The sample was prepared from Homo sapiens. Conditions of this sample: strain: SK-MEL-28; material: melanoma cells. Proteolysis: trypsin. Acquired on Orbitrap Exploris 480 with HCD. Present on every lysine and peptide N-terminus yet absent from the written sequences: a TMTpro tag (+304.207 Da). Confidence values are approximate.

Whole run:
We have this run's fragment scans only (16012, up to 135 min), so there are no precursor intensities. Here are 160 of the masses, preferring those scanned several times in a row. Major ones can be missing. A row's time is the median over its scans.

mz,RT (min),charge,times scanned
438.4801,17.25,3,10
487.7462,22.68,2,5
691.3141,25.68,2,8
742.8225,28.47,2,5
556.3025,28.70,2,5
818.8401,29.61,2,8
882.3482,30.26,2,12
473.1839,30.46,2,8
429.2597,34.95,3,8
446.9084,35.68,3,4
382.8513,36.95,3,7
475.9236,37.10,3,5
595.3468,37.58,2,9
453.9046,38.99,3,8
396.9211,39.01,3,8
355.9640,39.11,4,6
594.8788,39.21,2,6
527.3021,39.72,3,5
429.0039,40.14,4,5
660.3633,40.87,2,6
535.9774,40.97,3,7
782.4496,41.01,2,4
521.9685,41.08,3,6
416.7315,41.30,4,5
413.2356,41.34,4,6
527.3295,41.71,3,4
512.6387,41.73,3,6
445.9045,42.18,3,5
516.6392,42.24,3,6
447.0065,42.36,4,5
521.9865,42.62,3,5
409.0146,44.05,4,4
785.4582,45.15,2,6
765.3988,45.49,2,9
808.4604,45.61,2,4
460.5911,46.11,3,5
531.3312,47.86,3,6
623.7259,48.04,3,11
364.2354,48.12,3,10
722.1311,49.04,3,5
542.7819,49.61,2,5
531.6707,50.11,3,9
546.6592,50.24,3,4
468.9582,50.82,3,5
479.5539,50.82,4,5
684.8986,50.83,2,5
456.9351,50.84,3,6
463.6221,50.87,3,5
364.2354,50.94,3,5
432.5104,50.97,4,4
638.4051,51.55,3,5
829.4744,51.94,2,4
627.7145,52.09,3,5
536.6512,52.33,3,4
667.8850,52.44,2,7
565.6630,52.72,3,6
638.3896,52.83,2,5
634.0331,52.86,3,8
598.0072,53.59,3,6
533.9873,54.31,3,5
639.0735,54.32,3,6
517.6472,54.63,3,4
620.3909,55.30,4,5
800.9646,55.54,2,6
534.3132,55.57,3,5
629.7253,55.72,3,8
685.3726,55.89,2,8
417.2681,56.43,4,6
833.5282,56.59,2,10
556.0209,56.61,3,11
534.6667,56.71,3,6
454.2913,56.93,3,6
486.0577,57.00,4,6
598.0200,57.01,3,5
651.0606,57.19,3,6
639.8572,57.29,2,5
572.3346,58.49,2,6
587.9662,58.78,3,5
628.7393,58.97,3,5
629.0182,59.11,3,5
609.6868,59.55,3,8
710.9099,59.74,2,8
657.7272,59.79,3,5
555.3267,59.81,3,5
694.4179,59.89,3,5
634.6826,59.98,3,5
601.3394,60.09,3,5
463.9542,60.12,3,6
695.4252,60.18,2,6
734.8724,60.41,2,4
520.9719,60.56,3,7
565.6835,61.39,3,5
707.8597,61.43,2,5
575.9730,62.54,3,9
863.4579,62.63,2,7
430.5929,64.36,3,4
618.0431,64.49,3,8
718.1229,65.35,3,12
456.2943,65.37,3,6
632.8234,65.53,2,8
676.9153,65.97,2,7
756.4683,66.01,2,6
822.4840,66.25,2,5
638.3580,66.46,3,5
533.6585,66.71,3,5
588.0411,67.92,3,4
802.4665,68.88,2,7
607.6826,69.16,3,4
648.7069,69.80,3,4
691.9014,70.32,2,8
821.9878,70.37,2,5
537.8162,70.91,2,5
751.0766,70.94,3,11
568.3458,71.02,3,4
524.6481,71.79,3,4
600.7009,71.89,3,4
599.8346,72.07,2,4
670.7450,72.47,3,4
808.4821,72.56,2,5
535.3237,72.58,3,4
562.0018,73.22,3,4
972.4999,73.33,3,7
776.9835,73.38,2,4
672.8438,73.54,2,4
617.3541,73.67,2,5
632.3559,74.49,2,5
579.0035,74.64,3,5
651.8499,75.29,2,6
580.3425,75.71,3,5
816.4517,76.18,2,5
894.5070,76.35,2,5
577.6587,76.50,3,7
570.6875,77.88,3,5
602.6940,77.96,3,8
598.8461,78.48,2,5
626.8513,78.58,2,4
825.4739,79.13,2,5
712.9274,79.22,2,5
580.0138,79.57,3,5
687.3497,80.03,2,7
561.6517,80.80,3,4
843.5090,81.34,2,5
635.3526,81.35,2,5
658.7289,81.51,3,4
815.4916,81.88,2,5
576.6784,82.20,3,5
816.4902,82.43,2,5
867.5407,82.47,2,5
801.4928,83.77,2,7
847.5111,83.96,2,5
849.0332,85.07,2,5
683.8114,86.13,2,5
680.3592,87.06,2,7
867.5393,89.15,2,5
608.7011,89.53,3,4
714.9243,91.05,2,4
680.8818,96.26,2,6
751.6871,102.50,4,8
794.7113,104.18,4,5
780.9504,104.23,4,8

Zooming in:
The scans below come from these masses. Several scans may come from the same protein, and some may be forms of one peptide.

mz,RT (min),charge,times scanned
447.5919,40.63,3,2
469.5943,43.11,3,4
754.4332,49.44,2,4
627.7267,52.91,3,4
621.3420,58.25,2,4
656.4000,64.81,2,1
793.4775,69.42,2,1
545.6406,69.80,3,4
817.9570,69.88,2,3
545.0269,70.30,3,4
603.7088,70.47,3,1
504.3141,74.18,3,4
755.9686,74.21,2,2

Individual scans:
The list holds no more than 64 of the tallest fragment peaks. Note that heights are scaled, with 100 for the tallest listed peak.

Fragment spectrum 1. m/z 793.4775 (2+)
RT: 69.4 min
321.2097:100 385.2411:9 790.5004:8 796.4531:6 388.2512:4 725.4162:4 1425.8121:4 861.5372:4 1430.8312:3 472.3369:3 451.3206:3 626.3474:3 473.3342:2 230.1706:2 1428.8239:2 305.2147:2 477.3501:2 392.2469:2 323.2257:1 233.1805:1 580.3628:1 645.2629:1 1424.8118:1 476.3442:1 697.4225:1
Hits:
1. SSFVAPLEK | 0.99
Protein: Pigment epithelium-derived factor (SERPINF1, P36955)
Fragment ions:
- tag ion, 305.2147
- b1, 392.2469
- y1, 451.3206
- y2, 580.3628
- b3, 626.3474
- a4, 697.4225
- b4, 725.4162
- y4, 790.5004
- b5, 796.4531
- y5, 861.5372

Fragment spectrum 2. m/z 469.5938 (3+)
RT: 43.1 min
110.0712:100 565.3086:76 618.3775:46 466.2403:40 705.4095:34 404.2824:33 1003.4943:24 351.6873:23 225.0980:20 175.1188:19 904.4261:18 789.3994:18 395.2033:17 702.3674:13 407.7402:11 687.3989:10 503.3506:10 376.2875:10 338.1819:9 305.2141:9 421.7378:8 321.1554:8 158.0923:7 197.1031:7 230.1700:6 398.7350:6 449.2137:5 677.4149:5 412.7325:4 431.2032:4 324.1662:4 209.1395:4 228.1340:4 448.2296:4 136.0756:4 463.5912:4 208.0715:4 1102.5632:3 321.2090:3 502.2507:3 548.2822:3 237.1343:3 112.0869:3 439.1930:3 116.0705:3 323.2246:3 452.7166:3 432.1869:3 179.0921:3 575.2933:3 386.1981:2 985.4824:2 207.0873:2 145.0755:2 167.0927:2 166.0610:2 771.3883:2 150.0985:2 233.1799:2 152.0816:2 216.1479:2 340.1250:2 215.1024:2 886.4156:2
Hits:
1. VVDSHVQYR | 0.99
Protein: Pre-mRNA-processing-splicing factor 8 (PRPF8, Q6P2Q9)
Fragment ions:
- immonium H, 110.0712
- immonium R-NH3, 112.0869
- immonium Y, 136.0756
- y1-NH3, 158.0923
- y1, 175.1188
- internal-SH-CO, 197.1031
- internal-SH-H2O, 207.0873
- internal-HV-CO, 209.1395
- internal-VD, 215.1024
- internal-SH, 225.0980
- internal-VQ, 228.1340
- internal-HV, 237.1343
- tag ion, 305.2141
- y2-NH3, 321.1554
- internal-SHV, 324.1662
- y2, 338.1819
- internal-DSH, 340.1250
- y5^2, 351.6873
- a1, 376.2875
- y6-H2O^2, 386.1981
- y6^2, 395.2033
- b1, 404.2824
- b5-H2O^2, 412.7325
- b5^2, 421.7378
- internal-VDSH, 439.1930
- y3-H2O, 448.2296
- y3-NH3, 449.2137
- y7^2, 452.7166
- p-H2O^3, 463.5912
- y3, 466.2403
- y8^2, 502.2507
- b2, 503.3506
- y4-NH3, 548.2822
- y4, 565.3086
- b3, 618.3775
- a4, 677.4149
- b4-H2O, 687.3989
- y5, 702.3674
- b4, 705.4095
- y6-H2O, 771.3883
- y6, 789.3994
- y7-H2O, 886.4156
- y7, 904.4261
- y8-H2O, 985.4824
- y8, 1003.4943

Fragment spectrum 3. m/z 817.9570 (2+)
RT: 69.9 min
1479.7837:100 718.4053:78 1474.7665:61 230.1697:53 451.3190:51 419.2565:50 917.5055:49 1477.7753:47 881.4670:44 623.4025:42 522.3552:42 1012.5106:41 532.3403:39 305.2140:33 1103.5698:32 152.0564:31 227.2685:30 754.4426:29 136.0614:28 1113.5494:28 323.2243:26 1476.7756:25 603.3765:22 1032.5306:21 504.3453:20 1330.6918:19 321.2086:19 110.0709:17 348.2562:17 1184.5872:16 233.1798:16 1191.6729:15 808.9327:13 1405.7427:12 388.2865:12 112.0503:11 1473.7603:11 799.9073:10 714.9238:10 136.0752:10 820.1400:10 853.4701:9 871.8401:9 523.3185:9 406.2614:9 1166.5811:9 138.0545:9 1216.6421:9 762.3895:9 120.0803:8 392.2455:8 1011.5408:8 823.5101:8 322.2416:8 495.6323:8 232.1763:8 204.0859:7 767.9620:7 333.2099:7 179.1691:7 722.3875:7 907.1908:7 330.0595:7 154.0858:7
Hits:
1. NIADYMTAK | 0.99
Protein: Pre-mRNA-processing-splicing factor 8 (PRPF8, Q6P2Q9)
Fragment ions:
- immonium Y, 136.0752
- tag ion, 305.2140
- b1, 419.2565
- y1, 451.3190
- a2, 504.3453
- y2, 522.3552
- b2, 532.3403
- b3, 603.3765
- y3, 623.4025
- b4, 718.4053
- y4, 754.4426
- a5, 853.4701
- b5, 881.4670
- y5, 917.5055
- b6, 1012.5106
- y6, 1032.5306
- y7, 1103.5698
- b7, 1113.5494
- b8-H2O, 1166.5811
- b8, 1184.5872
- y8, 1216.6421

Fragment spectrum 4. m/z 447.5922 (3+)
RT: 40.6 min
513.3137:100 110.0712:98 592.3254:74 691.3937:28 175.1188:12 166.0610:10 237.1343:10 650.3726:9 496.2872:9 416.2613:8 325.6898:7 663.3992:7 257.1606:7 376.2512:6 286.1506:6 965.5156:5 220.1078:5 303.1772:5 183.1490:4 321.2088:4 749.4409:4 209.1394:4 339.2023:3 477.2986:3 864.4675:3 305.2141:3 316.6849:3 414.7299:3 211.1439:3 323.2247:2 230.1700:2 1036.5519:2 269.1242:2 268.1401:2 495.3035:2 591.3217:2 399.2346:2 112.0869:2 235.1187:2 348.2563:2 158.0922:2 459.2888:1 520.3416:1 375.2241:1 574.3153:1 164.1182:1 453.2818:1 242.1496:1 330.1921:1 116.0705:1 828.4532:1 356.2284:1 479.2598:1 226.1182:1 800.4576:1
Hits:
1. ATDVHPLQR | 0.99
Protein: Helicase SRCAP (SRCAP, Q6ZRS2)
Fragment ions:
- immonium H, 110.0712
- immonium R-NH3, 112.0869
- y1-NH3, 158.0922
- y1, 175.1188
- internal-PL-CO, 183.1490
- internal-VH-CO, 209.1394
- internal-PL, 211.1439
- internal-HP, 235.1187
- internal-VH, 237.1343
- internal-LQ, 242.1496
- y4^2, 257.1606
- y2-NH3, 286.1506
- y2, 303.1772
- tag ion, 305.2141
- y5^2, 325.6898
- internal-PLQ, 339.2023
- a1, 348.2563
- y6^2, 375.2241
- b1, 376.2512
- y3-NH3, 399.2346
- b5^2, 414.7299
- y3, 416.2613
- b2-H2O, 459.2888
- b2, 477.2986
- y4-H2O, 495.3035
- y4-NH3, 496.2872
- y4, 513.3137
- b3-H2O, 574.3153
- b3, 592.3254
- y5, 650.3726
- a4, 663.3992
- b4, 691.3937
- y6, 749.4409
- a5, 800.4576
- b5, 828.4532
- y7, 864.4675
- y8, 965.5156

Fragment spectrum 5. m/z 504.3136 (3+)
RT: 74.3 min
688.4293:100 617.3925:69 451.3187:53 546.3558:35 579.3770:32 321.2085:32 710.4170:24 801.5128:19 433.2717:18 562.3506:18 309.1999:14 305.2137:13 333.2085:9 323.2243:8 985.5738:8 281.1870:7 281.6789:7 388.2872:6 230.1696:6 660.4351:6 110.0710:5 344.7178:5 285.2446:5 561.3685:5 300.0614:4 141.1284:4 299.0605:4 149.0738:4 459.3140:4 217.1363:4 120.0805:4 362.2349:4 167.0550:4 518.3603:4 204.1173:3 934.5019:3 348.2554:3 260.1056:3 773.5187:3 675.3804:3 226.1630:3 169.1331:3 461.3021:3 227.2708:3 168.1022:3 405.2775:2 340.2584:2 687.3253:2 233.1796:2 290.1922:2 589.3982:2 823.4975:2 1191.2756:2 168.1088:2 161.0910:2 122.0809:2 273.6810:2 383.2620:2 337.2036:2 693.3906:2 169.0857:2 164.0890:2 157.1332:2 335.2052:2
Hits:
1. GAIAAIMQK | 0.99
Protein: Replication protein A 70 kDa DNA-binding subunit (RPA1, P27694)
Fragment ions:
- y1^2, 226.1630
- internal-MQ, 260.1056
- y2-NH3^2, 281.6789
- y2^2, 290.1922
- tag ion, 305.2137
- b1, 362.2349
- a2, 405.2775
- b2, 433.2717
- y1, 451.3187
- a3, 518.3603
- b3, 546.3558
- y2-H2O, 561.3685
- y2-NH3, 562.3506
- y2, 579.3770
- a4, 589.3982
- b4, 617.3925
- a5, 660.4351
- b5, 688.4293
- y3-NH3, 693.3906
- y3, 710.4170
- a6, 773.5187
- b6, 801.5128
- y4, 823.4975

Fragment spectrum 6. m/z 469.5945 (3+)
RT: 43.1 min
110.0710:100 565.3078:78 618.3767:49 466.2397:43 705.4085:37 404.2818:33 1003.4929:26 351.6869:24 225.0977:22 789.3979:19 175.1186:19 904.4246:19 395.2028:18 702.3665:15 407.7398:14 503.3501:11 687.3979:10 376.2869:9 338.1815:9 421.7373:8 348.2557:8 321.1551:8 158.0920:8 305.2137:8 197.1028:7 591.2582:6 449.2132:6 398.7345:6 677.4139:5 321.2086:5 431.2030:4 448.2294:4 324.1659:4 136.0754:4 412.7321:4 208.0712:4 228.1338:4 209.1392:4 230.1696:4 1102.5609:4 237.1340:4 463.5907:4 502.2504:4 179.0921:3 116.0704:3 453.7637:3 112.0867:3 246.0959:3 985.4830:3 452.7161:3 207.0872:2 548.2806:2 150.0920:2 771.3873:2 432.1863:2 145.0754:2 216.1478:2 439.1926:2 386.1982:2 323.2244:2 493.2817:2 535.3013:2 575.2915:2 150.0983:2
Same precursor as scan 2 and at about the same time. Recurring here: that scan's y5, y5^2, y6, y6^2, y7, y7^2, y8 and y8^2.
Hits:
1. VVDSHVQYR | 0.99
Protein: Pre-mRNA-processing-splicing factor 8 (PRPF8, Q6P2Q9)
Fragment ions:
- immonium H, 110.0710
- immonium R-NH3, 112.0867
- immonium Y, 136.0754
- y1-NH3, 158.0920
- y1, 175.1186
- internal-SH-CO, 197.1028
- internal-SH-H2O, 207.0872
- internal-HV-CO, 209.1392
- internal-SH, 225.0977
- internal-VQ, 228.1338
- internal-HV, 237.1340
- tag ion, 305.2137
- y2-NH3, 321.1551
- internal-SHV, 324.1659
- y2, 338.1815
- y5^2, 351.6869
- a1, 376.2869
- y6-H2O^2, 386.1982
- y6^2, 395.2028
- b1, 404.2818
- b5-H2O^2, 412.7321
- b5^2, 421.7373
- internal-VDSH, 439.1926
- y3-H2O, 448.2294
- y3-NH3, 449.2132
- y7^2, 452.7161
- p-H2O^3, 463.5907
- y3, 466.2397
- y8^2, 502.2504
- b2, 503.3501
- b7^2, 535.3013
- y4-NH3, 548.2806
- y4, 565.3078
- b3, 618.3767
- a4, 677.4139
- b4-H2O, 687.3979
- y5, 702.3665
- b4, 705.4085
- y6-H2O, 771.3873
- y6, 789.3979
- y7, 904.4246
- y8-H2O, 985.4830
- y8, 1003.4929

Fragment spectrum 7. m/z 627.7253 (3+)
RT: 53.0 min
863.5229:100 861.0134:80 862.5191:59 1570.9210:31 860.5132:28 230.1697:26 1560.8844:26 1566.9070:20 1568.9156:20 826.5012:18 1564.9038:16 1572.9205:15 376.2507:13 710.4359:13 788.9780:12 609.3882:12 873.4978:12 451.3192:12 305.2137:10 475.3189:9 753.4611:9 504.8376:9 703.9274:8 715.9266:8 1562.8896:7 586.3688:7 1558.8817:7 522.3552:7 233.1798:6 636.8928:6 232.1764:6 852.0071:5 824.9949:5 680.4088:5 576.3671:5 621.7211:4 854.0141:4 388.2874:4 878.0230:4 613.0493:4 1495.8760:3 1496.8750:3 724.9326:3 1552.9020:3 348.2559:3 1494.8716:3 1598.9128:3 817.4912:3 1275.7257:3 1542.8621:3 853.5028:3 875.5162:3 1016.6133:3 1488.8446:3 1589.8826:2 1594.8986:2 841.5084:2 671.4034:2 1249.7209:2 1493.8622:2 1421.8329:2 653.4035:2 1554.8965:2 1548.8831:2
Hits:
1. AVTKYTSAK | 0.99
Protein: Histone H2B type 1-J (H2BC11, P06899) (or a close relative)
Fragment ions:
- tag ion, 305.2137
- a1, 348.2559
- b1, 376.2507
- y1, 451.3192
- b2, 475.3189
- b4^2, 504.8376
- y2, 522.3552
- b3, 576.3671
- b5^2, 586.3688
- y3, 609.3882
- p-H2O^3, 621.7211
- b6^2, 636.8928
- y6^2, 653.4035
- b7-H2O^2, 671.4034
- b7^2, 680.4088
- y7^2, 703.9274
- y4, 710.4359
- b8^2, 715.9266
- y8^2, 753.4611
- y5, 873.4978

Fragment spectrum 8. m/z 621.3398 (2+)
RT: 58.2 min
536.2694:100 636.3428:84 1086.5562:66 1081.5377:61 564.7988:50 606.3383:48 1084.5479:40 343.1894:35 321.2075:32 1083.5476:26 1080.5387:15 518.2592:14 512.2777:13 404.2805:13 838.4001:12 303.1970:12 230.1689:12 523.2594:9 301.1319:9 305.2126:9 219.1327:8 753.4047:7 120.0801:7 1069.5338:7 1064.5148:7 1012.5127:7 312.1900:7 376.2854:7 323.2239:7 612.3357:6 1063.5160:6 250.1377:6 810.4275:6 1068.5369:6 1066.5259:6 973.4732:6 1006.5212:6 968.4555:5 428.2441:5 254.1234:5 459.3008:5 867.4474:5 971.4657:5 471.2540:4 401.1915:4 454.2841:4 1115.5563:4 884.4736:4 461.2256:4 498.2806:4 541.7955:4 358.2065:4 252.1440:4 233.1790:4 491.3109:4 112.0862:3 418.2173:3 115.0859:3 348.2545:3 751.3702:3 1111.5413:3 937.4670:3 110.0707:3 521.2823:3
Hits:
1. VSDFGGRSL | 0.90
Protein: Replication protein A 70 kDa DNA-binding subunit (RPA1, P27694)
Fragment ions:
- immonium R-NH3, 112.0862
- immonium F, 120.0801
- y2, 219.1327
- tag ion, 305.2126
- y3-NH3, 358.2065
- a1, 376.2854
- b1, 404.2805
- internal-FGGR, 418.2173
- b2, 491.3109
- b7^2, 512.2777
- b3, 606.3383
- p-H2O^2, 612.3357
- y6, 636.3428
- y7, 751.3702
- b4, 753.4047
- b5, 810.4275
- y8, 838.4001
- b6, 867.4474
- b7-NH3, 1006.5212

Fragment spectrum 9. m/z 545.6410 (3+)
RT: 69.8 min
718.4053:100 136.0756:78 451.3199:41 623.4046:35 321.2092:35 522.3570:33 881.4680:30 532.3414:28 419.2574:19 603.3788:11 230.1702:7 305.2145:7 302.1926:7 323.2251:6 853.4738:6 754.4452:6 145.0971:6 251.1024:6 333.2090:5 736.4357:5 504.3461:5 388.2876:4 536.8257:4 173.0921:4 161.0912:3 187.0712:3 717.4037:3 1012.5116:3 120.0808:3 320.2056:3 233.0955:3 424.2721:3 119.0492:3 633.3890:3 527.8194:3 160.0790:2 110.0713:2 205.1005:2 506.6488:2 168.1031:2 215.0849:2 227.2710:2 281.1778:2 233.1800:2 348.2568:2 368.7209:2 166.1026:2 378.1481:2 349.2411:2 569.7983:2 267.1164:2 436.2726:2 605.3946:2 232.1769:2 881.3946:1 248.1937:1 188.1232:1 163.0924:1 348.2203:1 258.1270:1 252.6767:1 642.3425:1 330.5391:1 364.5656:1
The same neutral mass as scan 3, in a different charge state and at about the same time. Recurring here: scan 3's b3, b4, b5, b6, y1, y2, y3 and y4.
Hits:
1. NIADYMTAK | 0.99
Protein: Pre-mRNA-processing-splicing factor 8 (PRPF8, Q6P2Q9)
Fragment ions:
- immonium Y, 136.0756
- internal-TA-CO, 145.0971
- internal-TA, 173.0921
- internal-AD, 187.0712
- internal-MT-CO, 205.1005
- internal-MT-H2O, 215.0849
- internal-MT, 233.0955
- tag ion, 305.2145
- y4-H2O^2, 368.7209
- b1, 419.2574
- y1, 451.3199
- a2, 504.3461
- y2, 522.3570
- b2, 532.3414
- b3, 603.3788
- y3-H2O, 605.3946
- y3, 623.4046
- b4, 718.4053
- y4-H2O, 736.4357
- y4, 754.4452
- a5, 853.4738
- b5, 881.4680
- b6, 1012.5116

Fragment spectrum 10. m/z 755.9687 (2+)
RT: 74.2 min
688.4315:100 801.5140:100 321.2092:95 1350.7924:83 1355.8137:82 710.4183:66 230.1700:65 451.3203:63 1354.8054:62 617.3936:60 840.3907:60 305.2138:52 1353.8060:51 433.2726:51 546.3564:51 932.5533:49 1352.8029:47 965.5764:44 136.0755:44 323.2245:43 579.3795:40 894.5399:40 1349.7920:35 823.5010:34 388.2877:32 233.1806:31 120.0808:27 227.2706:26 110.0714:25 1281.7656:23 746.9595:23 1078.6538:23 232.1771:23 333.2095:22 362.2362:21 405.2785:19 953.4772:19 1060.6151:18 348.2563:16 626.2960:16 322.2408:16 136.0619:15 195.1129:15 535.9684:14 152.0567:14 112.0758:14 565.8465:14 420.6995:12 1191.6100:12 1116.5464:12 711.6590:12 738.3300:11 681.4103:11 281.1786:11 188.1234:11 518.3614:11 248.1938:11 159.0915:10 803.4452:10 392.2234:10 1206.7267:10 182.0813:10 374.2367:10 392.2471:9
Same neutral mass as scan 5, in a different charge state and at about the same time. Recurring here: scan 5's b3, b4, b5, b6, y1, y2, y3 and y4.
Hits:
1. GAIAAIMQK | 0.99
Protein: Replication protein A 70 kDa DNA-binding subunit (RPA1, P27694)
Fragment ions:
- tag ion, 305.2138
- b1, 362.2362
- a2, 405.2785
- b2, 433.2726
- y1, 451.3203
- a3, 518.3614
- b3, 546.3564
- y2, 579.3795
- b4, 617.3936
- b5, 688.4315
- y3, 710.4183
- p-H2O^2, 746.9595
- b6, 801.5140
- y4, 823.5010
- y5, 894.5399
- b7, 932.5533
- y6, 965.5764
- b8, 1060.6151
- y7, 1078.6538

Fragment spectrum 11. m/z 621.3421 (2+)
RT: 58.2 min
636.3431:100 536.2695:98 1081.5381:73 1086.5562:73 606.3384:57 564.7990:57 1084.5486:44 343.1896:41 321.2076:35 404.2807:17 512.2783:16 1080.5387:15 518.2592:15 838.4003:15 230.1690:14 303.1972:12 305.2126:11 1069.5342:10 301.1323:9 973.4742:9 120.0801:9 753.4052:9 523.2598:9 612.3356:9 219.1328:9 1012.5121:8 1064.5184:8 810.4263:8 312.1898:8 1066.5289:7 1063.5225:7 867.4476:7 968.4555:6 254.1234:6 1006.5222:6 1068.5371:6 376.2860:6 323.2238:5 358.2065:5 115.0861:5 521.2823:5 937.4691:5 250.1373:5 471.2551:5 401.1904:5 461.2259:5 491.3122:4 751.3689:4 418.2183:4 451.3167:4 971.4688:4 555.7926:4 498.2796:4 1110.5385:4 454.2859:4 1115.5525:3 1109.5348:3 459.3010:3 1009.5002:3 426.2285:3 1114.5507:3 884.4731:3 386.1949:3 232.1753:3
Same precursor as scan 8 and at about the same time. The peaks in common include scan 8's b4, b5, b6, b7^2, y2, y6, y7 and y8.
Hits:
1. VSDFGGRSL | 0.99
Protein: Replication protein A 70 kDa DNA-binding subunit (RPA1, P27694)
Fragment ions:
- immonium F, 120.0801
- y2, 219.1328
- tag ion, 305.2126
- y3-NH3, 358.2065
- a1, 376.2860
- b1, 404.2807
- internal-FGGR, 418.2183
- b2, 491.3122
- b7^2, 512.2783
- b8^2, 555.7926
- b3, 606.3384
- p-H2O^2, 612.3356
- y6, 636.3431
- y7, 751.3689
- b4, 753.4052
- b5, 810.4263
- y8, 838.4003
- b6, 867.4476
- b7-NH3, 1006.5222

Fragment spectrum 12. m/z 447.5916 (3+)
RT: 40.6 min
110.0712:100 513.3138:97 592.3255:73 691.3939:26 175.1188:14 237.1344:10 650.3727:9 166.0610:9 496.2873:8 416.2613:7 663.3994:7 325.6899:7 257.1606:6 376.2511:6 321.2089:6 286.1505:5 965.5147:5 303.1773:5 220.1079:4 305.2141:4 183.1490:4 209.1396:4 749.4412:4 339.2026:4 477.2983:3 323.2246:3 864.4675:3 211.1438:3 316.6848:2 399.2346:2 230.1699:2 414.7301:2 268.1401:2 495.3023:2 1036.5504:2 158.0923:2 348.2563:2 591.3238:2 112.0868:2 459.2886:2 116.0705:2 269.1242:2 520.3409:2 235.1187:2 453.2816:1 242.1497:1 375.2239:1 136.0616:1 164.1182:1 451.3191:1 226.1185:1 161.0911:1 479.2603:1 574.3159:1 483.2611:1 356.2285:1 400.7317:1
The same precursor as scan 4 and at about the same time. Shared peaks include scan 4's y4, y4^2, y5, y5^2, y6, y6^2, y7 and y8.
Hits:
1. ATDVHPLQR | 0.99
Protein: Helicase SRCAP (SRCAP, Q6ZRS2)
Fragment ions:
- immonium H, 110.0712
- immonium R-NH3, 112.0868
- y1-NH3, 158.0923
- y1, 175.1188
- internal-PL-CO, 183.1490
- internal-VH-CO, 209.1396
- internal-PL, 211.1438
- internal-HP, 235.1187
- internal-VH, 237.1344
- internal-LQ, 242.1497
- y4^2, 257.1606
- y2-NH3, 286.1505
- y2, 303.1773
- tag ion, 305.2141
- y5^2, 325.6899
- internal-PLQ, 339.2026
- a1, 348.2563
- y6^2, 375.2239
- b1, 376.2511
- y3-NH3, 399.2346
- b5^2, 414.7301
- y3, 416.2613
- b2-H2O, 459.2886
- b2, 477.2983
- y8^2, 483.2611
- y4-H2O, 495.3023
- y4-NH3, 496.2873
- y4, 513.3138
- b3-H2O, 574.3159
- b3, 592.3255
- y5, 650.3727
- a4, 663.3994
- b4, 691.3939
- y6, 749.4412
- y7, 864.4675
- y8, 965.5147

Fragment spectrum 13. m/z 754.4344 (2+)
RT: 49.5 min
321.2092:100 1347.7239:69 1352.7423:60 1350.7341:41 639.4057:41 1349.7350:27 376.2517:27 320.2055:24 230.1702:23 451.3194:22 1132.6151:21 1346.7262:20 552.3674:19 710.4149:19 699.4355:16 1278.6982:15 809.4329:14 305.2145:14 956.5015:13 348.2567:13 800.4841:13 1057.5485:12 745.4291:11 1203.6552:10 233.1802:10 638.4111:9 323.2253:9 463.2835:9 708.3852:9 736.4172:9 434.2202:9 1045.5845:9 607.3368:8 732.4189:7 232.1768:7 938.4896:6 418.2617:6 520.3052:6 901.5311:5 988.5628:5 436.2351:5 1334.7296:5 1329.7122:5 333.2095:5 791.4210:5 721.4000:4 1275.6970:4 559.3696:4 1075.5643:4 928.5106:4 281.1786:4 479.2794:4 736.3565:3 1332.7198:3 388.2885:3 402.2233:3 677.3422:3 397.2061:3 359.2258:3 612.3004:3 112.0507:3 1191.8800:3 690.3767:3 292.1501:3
Hits:
1. ASGSTTFTK | 0.99
Protein: Pre-mRNA-processing-splicing factor 8 (PRPF8, Q6P2Q9)
Fragment ions:
- tag ion, 305.2145
- a1, 348.2567
- b1, 376.2517
- y1, 451.3194
- b2, 463.2835
- b3, 520.3052
- y2, 552.3674
- b4, 607.3368
- b5-H2O, 690.3767
- y3, 699.4355
- b5, 708.3852
- p-H2O^2, 745.4291
- b6-H2O, 791.4210
- y4, 800.4841
- b6, 809.4329
- y5, 901.5311
- a7, 928.5106
- b7-H2O, 938.4896
- b7, 956.5015
- y6, 988.5628
- y7, 1045.5845
- b8, 1057.5485
- y8, 1132.6151

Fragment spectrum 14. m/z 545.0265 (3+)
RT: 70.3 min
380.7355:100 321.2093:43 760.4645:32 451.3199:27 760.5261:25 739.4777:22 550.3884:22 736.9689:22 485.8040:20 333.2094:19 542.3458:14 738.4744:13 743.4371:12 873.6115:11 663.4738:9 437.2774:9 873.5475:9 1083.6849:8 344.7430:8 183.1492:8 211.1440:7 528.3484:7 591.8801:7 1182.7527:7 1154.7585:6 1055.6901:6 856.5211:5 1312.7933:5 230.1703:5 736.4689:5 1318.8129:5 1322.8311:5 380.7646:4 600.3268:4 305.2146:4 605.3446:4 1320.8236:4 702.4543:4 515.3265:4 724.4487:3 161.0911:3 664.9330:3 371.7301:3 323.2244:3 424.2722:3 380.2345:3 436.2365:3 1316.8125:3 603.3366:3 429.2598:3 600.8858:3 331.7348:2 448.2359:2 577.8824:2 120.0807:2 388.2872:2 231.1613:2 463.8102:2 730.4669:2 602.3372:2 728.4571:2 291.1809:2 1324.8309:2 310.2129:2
Hits:
1. RALDIPLVK | 0.99
Protein: Pre-mRNA-processing-splicing factor 8 (PRPF8, Q6P2Q9)
Fragment ions:
- internal-IP-CO, 183.1492
- internal-IP, 211.1440
- b1^2, 231.1613
- tag ion, 305.2146
- internal-PLV, 310.2129
- b3^2, 323.2244
- b4-H2O^2, 371.7301
- b4^2, 380.7355
- y4^2, 380.7646
- b5^2, 437.2774
- y1, 451.3199
- b6^2, 485.8040
- b2-NH3, 515.3265
- b7^2, 542.3458
- y2, 550.3884
- y8-H2O^2, 577.8824
- b8^2, 591.8801
- y3, 663.4738
- b4-NH3, 743.4371
- b4, 760.4645
- y4, 760.5261
- b5-NH3, 856.5211
- b5, 873.5475
- y5, 873.6115
- a7, 1055.6901
- b7, 1083.6849
- a8, 1154.7585
- b8, 1182.7527

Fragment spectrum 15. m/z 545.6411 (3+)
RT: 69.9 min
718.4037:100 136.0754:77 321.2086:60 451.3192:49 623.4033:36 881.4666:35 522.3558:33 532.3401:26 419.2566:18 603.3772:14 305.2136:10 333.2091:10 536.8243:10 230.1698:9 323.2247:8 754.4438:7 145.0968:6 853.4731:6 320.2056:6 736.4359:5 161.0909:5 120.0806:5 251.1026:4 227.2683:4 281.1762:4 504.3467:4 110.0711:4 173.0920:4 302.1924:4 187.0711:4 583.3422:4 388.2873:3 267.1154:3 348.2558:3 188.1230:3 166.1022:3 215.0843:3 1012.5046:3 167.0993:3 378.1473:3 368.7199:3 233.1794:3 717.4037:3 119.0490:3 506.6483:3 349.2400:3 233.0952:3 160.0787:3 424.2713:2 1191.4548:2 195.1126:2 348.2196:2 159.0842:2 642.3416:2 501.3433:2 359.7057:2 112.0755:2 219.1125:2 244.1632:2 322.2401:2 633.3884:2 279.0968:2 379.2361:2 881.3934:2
The same precursor as scan 9 and at about the same time. Recurring here: scan 9's b3, b4, b5, b6, y1, y2, y3 and y4.
Hits:
1. NIADYMTAK | 0.99
Protein: Pre-mRNA-processing-splicing factor 8 (PRPF8, Q6P2Q9)
Fragment ions:
- immonium Y, 136.0754
- internal-TA-CO, 145.0968
- internal-TA, 173.0920
- internal-AD, 187.0711
- internal-MT-H2O, 215.0843
- internal-MT, 233.0952
- internal-DY-CO, 251.1026
- internal-DY, 279.0968
- tag ion, 305.2136
- y4-H2O^2, 368.7199
- b1, 419.2566
- y1, 451.3192
- a2, 504.3467
- y2, 522.3558
- b2, 532.3401
- b3, 603.3772
- y3, 623.4033
- b4, 718.4037
- y4-H2O, 736.4359
- y4, 754.4438
- a5, 853.4731
- b5, 881.4666
- b6, 1012.5046

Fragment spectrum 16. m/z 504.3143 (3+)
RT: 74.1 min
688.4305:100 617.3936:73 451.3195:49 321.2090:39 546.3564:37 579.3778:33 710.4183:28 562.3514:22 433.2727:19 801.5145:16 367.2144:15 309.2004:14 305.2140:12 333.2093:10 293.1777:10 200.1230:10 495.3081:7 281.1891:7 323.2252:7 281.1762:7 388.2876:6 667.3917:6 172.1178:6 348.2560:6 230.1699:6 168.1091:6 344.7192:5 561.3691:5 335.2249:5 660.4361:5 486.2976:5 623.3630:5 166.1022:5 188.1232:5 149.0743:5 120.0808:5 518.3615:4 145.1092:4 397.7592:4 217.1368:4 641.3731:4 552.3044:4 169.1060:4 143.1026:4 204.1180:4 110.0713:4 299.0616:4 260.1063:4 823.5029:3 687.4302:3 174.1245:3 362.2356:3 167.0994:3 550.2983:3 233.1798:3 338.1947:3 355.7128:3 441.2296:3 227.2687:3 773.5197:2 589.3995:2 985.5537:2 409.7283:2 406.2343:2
The same neutral mass as scan 10, in a different charge state and at about the same time. The peaks in common include that scan's b3, b4, b5, b6, y1, y2, y3 and y4.
Hits:
1. GAIAAIMQK | 0.99
Protein: Replication protein A 70 kDa DNA-binding subunit (RPA1, P27694)
Fragment ions:
- internal-MQ, 260.1063
- tag ion, 305.2140
- y3^2, 355.7128
- b1, 362.2356
- b2, 433.2727
- y1, 451.3195
- a3, 518.3615
- b3, 546.3564
- y2-H2O, 561.3691
- y2-NH3, 562.3514
- y2, 579.3778
- a4, 589.3995
- b4, 617.3936
- a5, 660.4361
- b5, 688.4305
- y3, 710.4183
- a6, 773.5197
- b6, 801.5145
- y4, 823.5029

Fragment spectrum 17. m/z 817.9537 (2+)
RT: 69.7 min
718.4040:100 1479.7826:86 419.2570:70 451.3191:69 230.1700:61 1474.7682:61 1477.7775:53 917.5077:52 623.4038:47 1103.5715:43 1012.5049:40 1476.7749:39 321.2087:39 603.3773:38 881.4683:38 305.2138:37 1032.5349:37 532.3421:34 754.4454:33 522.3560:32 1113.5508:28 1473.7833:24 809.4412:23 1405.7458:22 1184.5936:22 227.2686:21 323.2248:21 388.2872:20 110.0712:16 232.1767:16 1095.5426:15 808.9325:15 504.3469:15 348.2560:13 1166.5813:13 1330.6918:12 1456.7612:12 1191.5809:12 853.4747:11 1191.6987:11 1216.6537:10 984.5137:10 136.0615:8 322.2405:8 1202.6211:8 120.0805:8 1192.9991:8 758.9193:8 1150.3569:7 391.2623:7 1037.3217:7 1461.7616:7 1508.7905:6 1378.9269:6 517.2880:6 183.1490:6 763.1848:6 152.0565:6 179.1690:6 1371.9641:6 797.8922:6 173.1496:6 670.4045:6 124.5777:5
The same precursor as scan 3 and at about the same time. The peaks in common include scan 3's y1, y2, y3, y4, y5, y6, y7 and y8.
Hits:
1. NIADYMTAK | 0.99
Protein: Pre-mRNA-processing-splicing factor 8 (PRPF8, Q6P2Q9)
Fragment ions:
- tag ion, 305.2138
- a1, 391.2623
- b1, 419.2570
- y1, 451.3191
- a2, 504.3469
- y2, 522.3560
- b2, 532.3421
- b3, 603.3773
- y3, 623.4038
- b4, 718.4040
- y4, 754.4454
- p-NH3^2, 809.4412
- a5, 853.4747
- b5, 881.4683
- y5, 917.5077
- a6, 984.5137
- b6, 1012.5049
- y6, 1032.5349
- b7-H2O, 1095.5426
- y7, 1103.5715
- b7, 1113.5508
- b8-H2O, 1166.5813
- b8, 1184.5936
- y8, 1216.6537

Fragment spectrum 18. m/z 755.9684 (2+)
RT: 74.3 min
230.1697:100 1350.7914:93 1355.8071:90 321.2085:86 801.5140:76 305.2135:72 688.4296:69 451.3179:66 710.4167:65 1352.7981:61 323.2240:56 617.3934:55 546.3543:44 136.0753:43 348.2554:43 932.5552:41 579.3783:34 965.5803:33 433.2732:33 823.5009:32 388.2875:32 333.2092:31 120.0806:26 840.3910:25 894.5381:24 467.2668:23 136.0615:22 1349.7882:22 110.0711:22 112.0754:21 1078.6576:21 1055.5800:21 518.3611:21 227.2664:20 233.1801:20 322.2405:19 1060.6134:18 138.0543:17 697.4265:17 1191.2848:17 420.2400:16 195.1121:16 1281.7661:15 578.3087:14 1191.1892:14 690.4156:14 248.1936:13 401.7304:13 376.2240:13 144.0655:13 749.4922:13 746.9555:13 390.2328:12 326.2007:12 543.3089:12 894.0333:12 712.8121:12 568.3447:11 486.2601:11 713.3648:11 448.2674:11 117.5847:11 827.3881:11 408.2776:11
The same precursor as scan 10 and at about the same time. Shared peaks include scan 10's b8, y1, y2, y3, y4, y5, y6 and y7.
Hits:
1. GAIAAIMQK | 0.99
Protein: Replication protein A 70 kDa DNA-binding subunit (RPA1, P27694)
Fragment ions:
- tag ion, 305.2135
- b2, 433.2732
- y1, 451.3179
- a3, 518.3611
- b3, 546.3543
- y2, 579.3783
- b4, 617.3934
- b5, 688.4296
- y3, 710.4167
- p-H2O^2, 746.9555
- b6, 801.5140
- y4, 823.5009
- y5, 894.5381
- b7, 932.5552
- y6, 965.5803
- b8, 1060.6134
- y7, 1078.6576

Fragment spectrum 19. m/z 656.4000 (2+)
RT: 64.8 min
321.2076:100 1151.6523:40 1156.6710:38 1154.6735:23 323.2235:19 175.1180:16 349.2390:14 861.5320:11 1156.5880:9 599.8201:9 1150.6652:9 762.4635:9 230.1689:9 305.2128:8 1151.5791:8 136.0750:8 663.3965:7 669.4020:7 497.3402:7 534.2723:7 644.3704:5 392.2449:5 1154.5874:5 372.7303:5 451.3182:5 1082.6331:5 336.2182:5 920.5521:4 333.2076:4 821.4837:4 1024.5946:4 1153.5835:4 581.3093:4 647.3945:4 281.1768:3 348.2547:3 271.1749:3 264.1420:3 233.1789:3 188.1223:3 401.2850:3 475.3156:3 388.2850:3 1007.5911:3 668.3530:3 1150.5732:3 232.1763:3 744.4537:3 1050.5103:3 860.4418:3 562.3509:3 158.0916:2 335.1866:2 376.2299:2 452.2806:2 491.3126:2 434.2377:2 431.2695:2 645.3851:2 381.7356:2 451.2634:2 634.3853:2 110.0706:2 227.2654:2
Hits:
1. SVATVVYLR | 0.99
Protein: Replication protein A 70 kDa DNA-binding subunit (RPA1, P27694)
Fragment ions:
- immonium Y, 136.0750
- y1-NH3, 158.0916
- y1, 175.1180
- y2-NH3, 271.1749
- tag ion, 305.2128
- b1, 392.2449
- y3-NH3, 434.2377
- y3, 451.2634
- b2, 491.3126
- b3, 562.3509
- b4-H2O, 645.3851
- p-H2O^2, 647.3945
- b4, 663.3965
- b5-H2O, 744.4537
- b5, 762.4635
- y7, 821.4837
- b6, 861.5320
- y8, 920.5521
- b7, 1024.5946

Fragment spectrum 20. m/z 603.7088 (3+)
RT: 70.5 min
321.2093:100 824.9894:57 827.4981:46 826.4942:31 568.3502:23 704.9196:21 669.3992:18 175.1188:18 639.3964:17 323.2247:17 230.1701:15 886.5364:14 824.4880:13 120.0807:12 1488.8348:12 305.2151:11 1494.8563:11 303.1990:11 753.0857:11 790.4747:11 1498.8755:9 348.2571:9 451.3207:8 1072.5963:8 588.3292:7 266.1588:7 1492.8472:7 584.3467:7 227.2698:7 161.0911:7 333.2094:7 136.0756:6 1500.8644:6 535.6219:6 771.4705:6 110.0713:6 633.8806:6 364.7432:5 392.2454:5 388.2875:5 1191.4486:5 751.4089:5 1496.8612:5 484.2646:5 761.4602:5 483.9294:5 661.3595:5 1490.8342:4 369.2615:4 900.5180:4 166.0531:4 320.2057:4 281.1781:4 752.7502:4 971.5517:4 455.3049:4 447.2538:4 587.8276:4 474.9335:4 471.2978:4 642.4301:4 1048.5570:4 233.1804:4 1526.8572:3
Hits:
1. KTAEEVAALIR | 0.99
Protein: Pre-mRNA-processing-splicing factor 8 (PRPF8, Q6P2Q9)
Fragment ions:
- y1, 175.1188
- tag ion, 305.2151
- b1^2, 369.2615
- b3^2, 455.3049
- b5^2, 584.3467
- b6^2, 633.8806
- y6, 642.4301
- b7^2, 669.3992
- b8^2, 704.9196
- b9^2, 761.4602
- y7, 771.4705
- y8, 900.5180
- y9, 971.5517
- y10, 1072.5963

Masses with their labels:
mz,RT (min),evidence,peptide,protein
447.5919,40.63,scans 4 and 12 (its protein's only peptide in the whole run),ATDVHPLQR,SRCAP (rests on one peptide)
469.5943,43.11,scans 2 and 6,VVDSHVQYR,PRPF8
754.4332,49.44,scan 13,ASGSTTFTK,PRPF8
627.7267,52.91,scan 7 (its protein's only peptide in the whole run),AVTKYTSAK,H2BC11 (or a close relative) (rests on one peptide)
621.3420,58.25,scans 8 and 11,VSDFGGRSL,RPA1
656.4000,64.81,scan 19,SVATVVYLR,RPA1
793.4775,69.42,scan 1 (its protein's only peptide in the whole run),SSFVAPLEK,SERPINF1 (rests on one peptide)
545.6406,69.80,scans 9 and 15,NIADYMTAK,PRPF8
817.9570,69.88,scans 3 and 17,NIADYMTAK,PRPF8
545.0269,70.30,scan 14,RALDIPLVK,PRPF8
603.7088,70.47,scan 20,KTAEEVAALIR,PRPF8
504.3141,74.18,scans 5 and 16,GAIAAIMQK,RPA1
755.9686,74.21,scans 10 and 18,GAIAAIMQK,RPA1

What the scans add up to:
- Scans 2, 3, 6, 9, 13, 14, 15, 17 and 20: 5 peptides of Pre-mRNA-processing-splicing factor 8 (PRPF8, Q6P2Q9). These scans cover residues 420-428, 557-565, 1004-1012, 1250-1258 and 1840-1850 of its 2335 residues.
- Scans 5, 8, 10, 11, 16, 18 and 19: 3 peptides of Replication protein A 70 kDa DNA-binding subunit (RPA1, P27694). These scans cover residues 8-16, 383-391 and 464-472 of its 616 residues.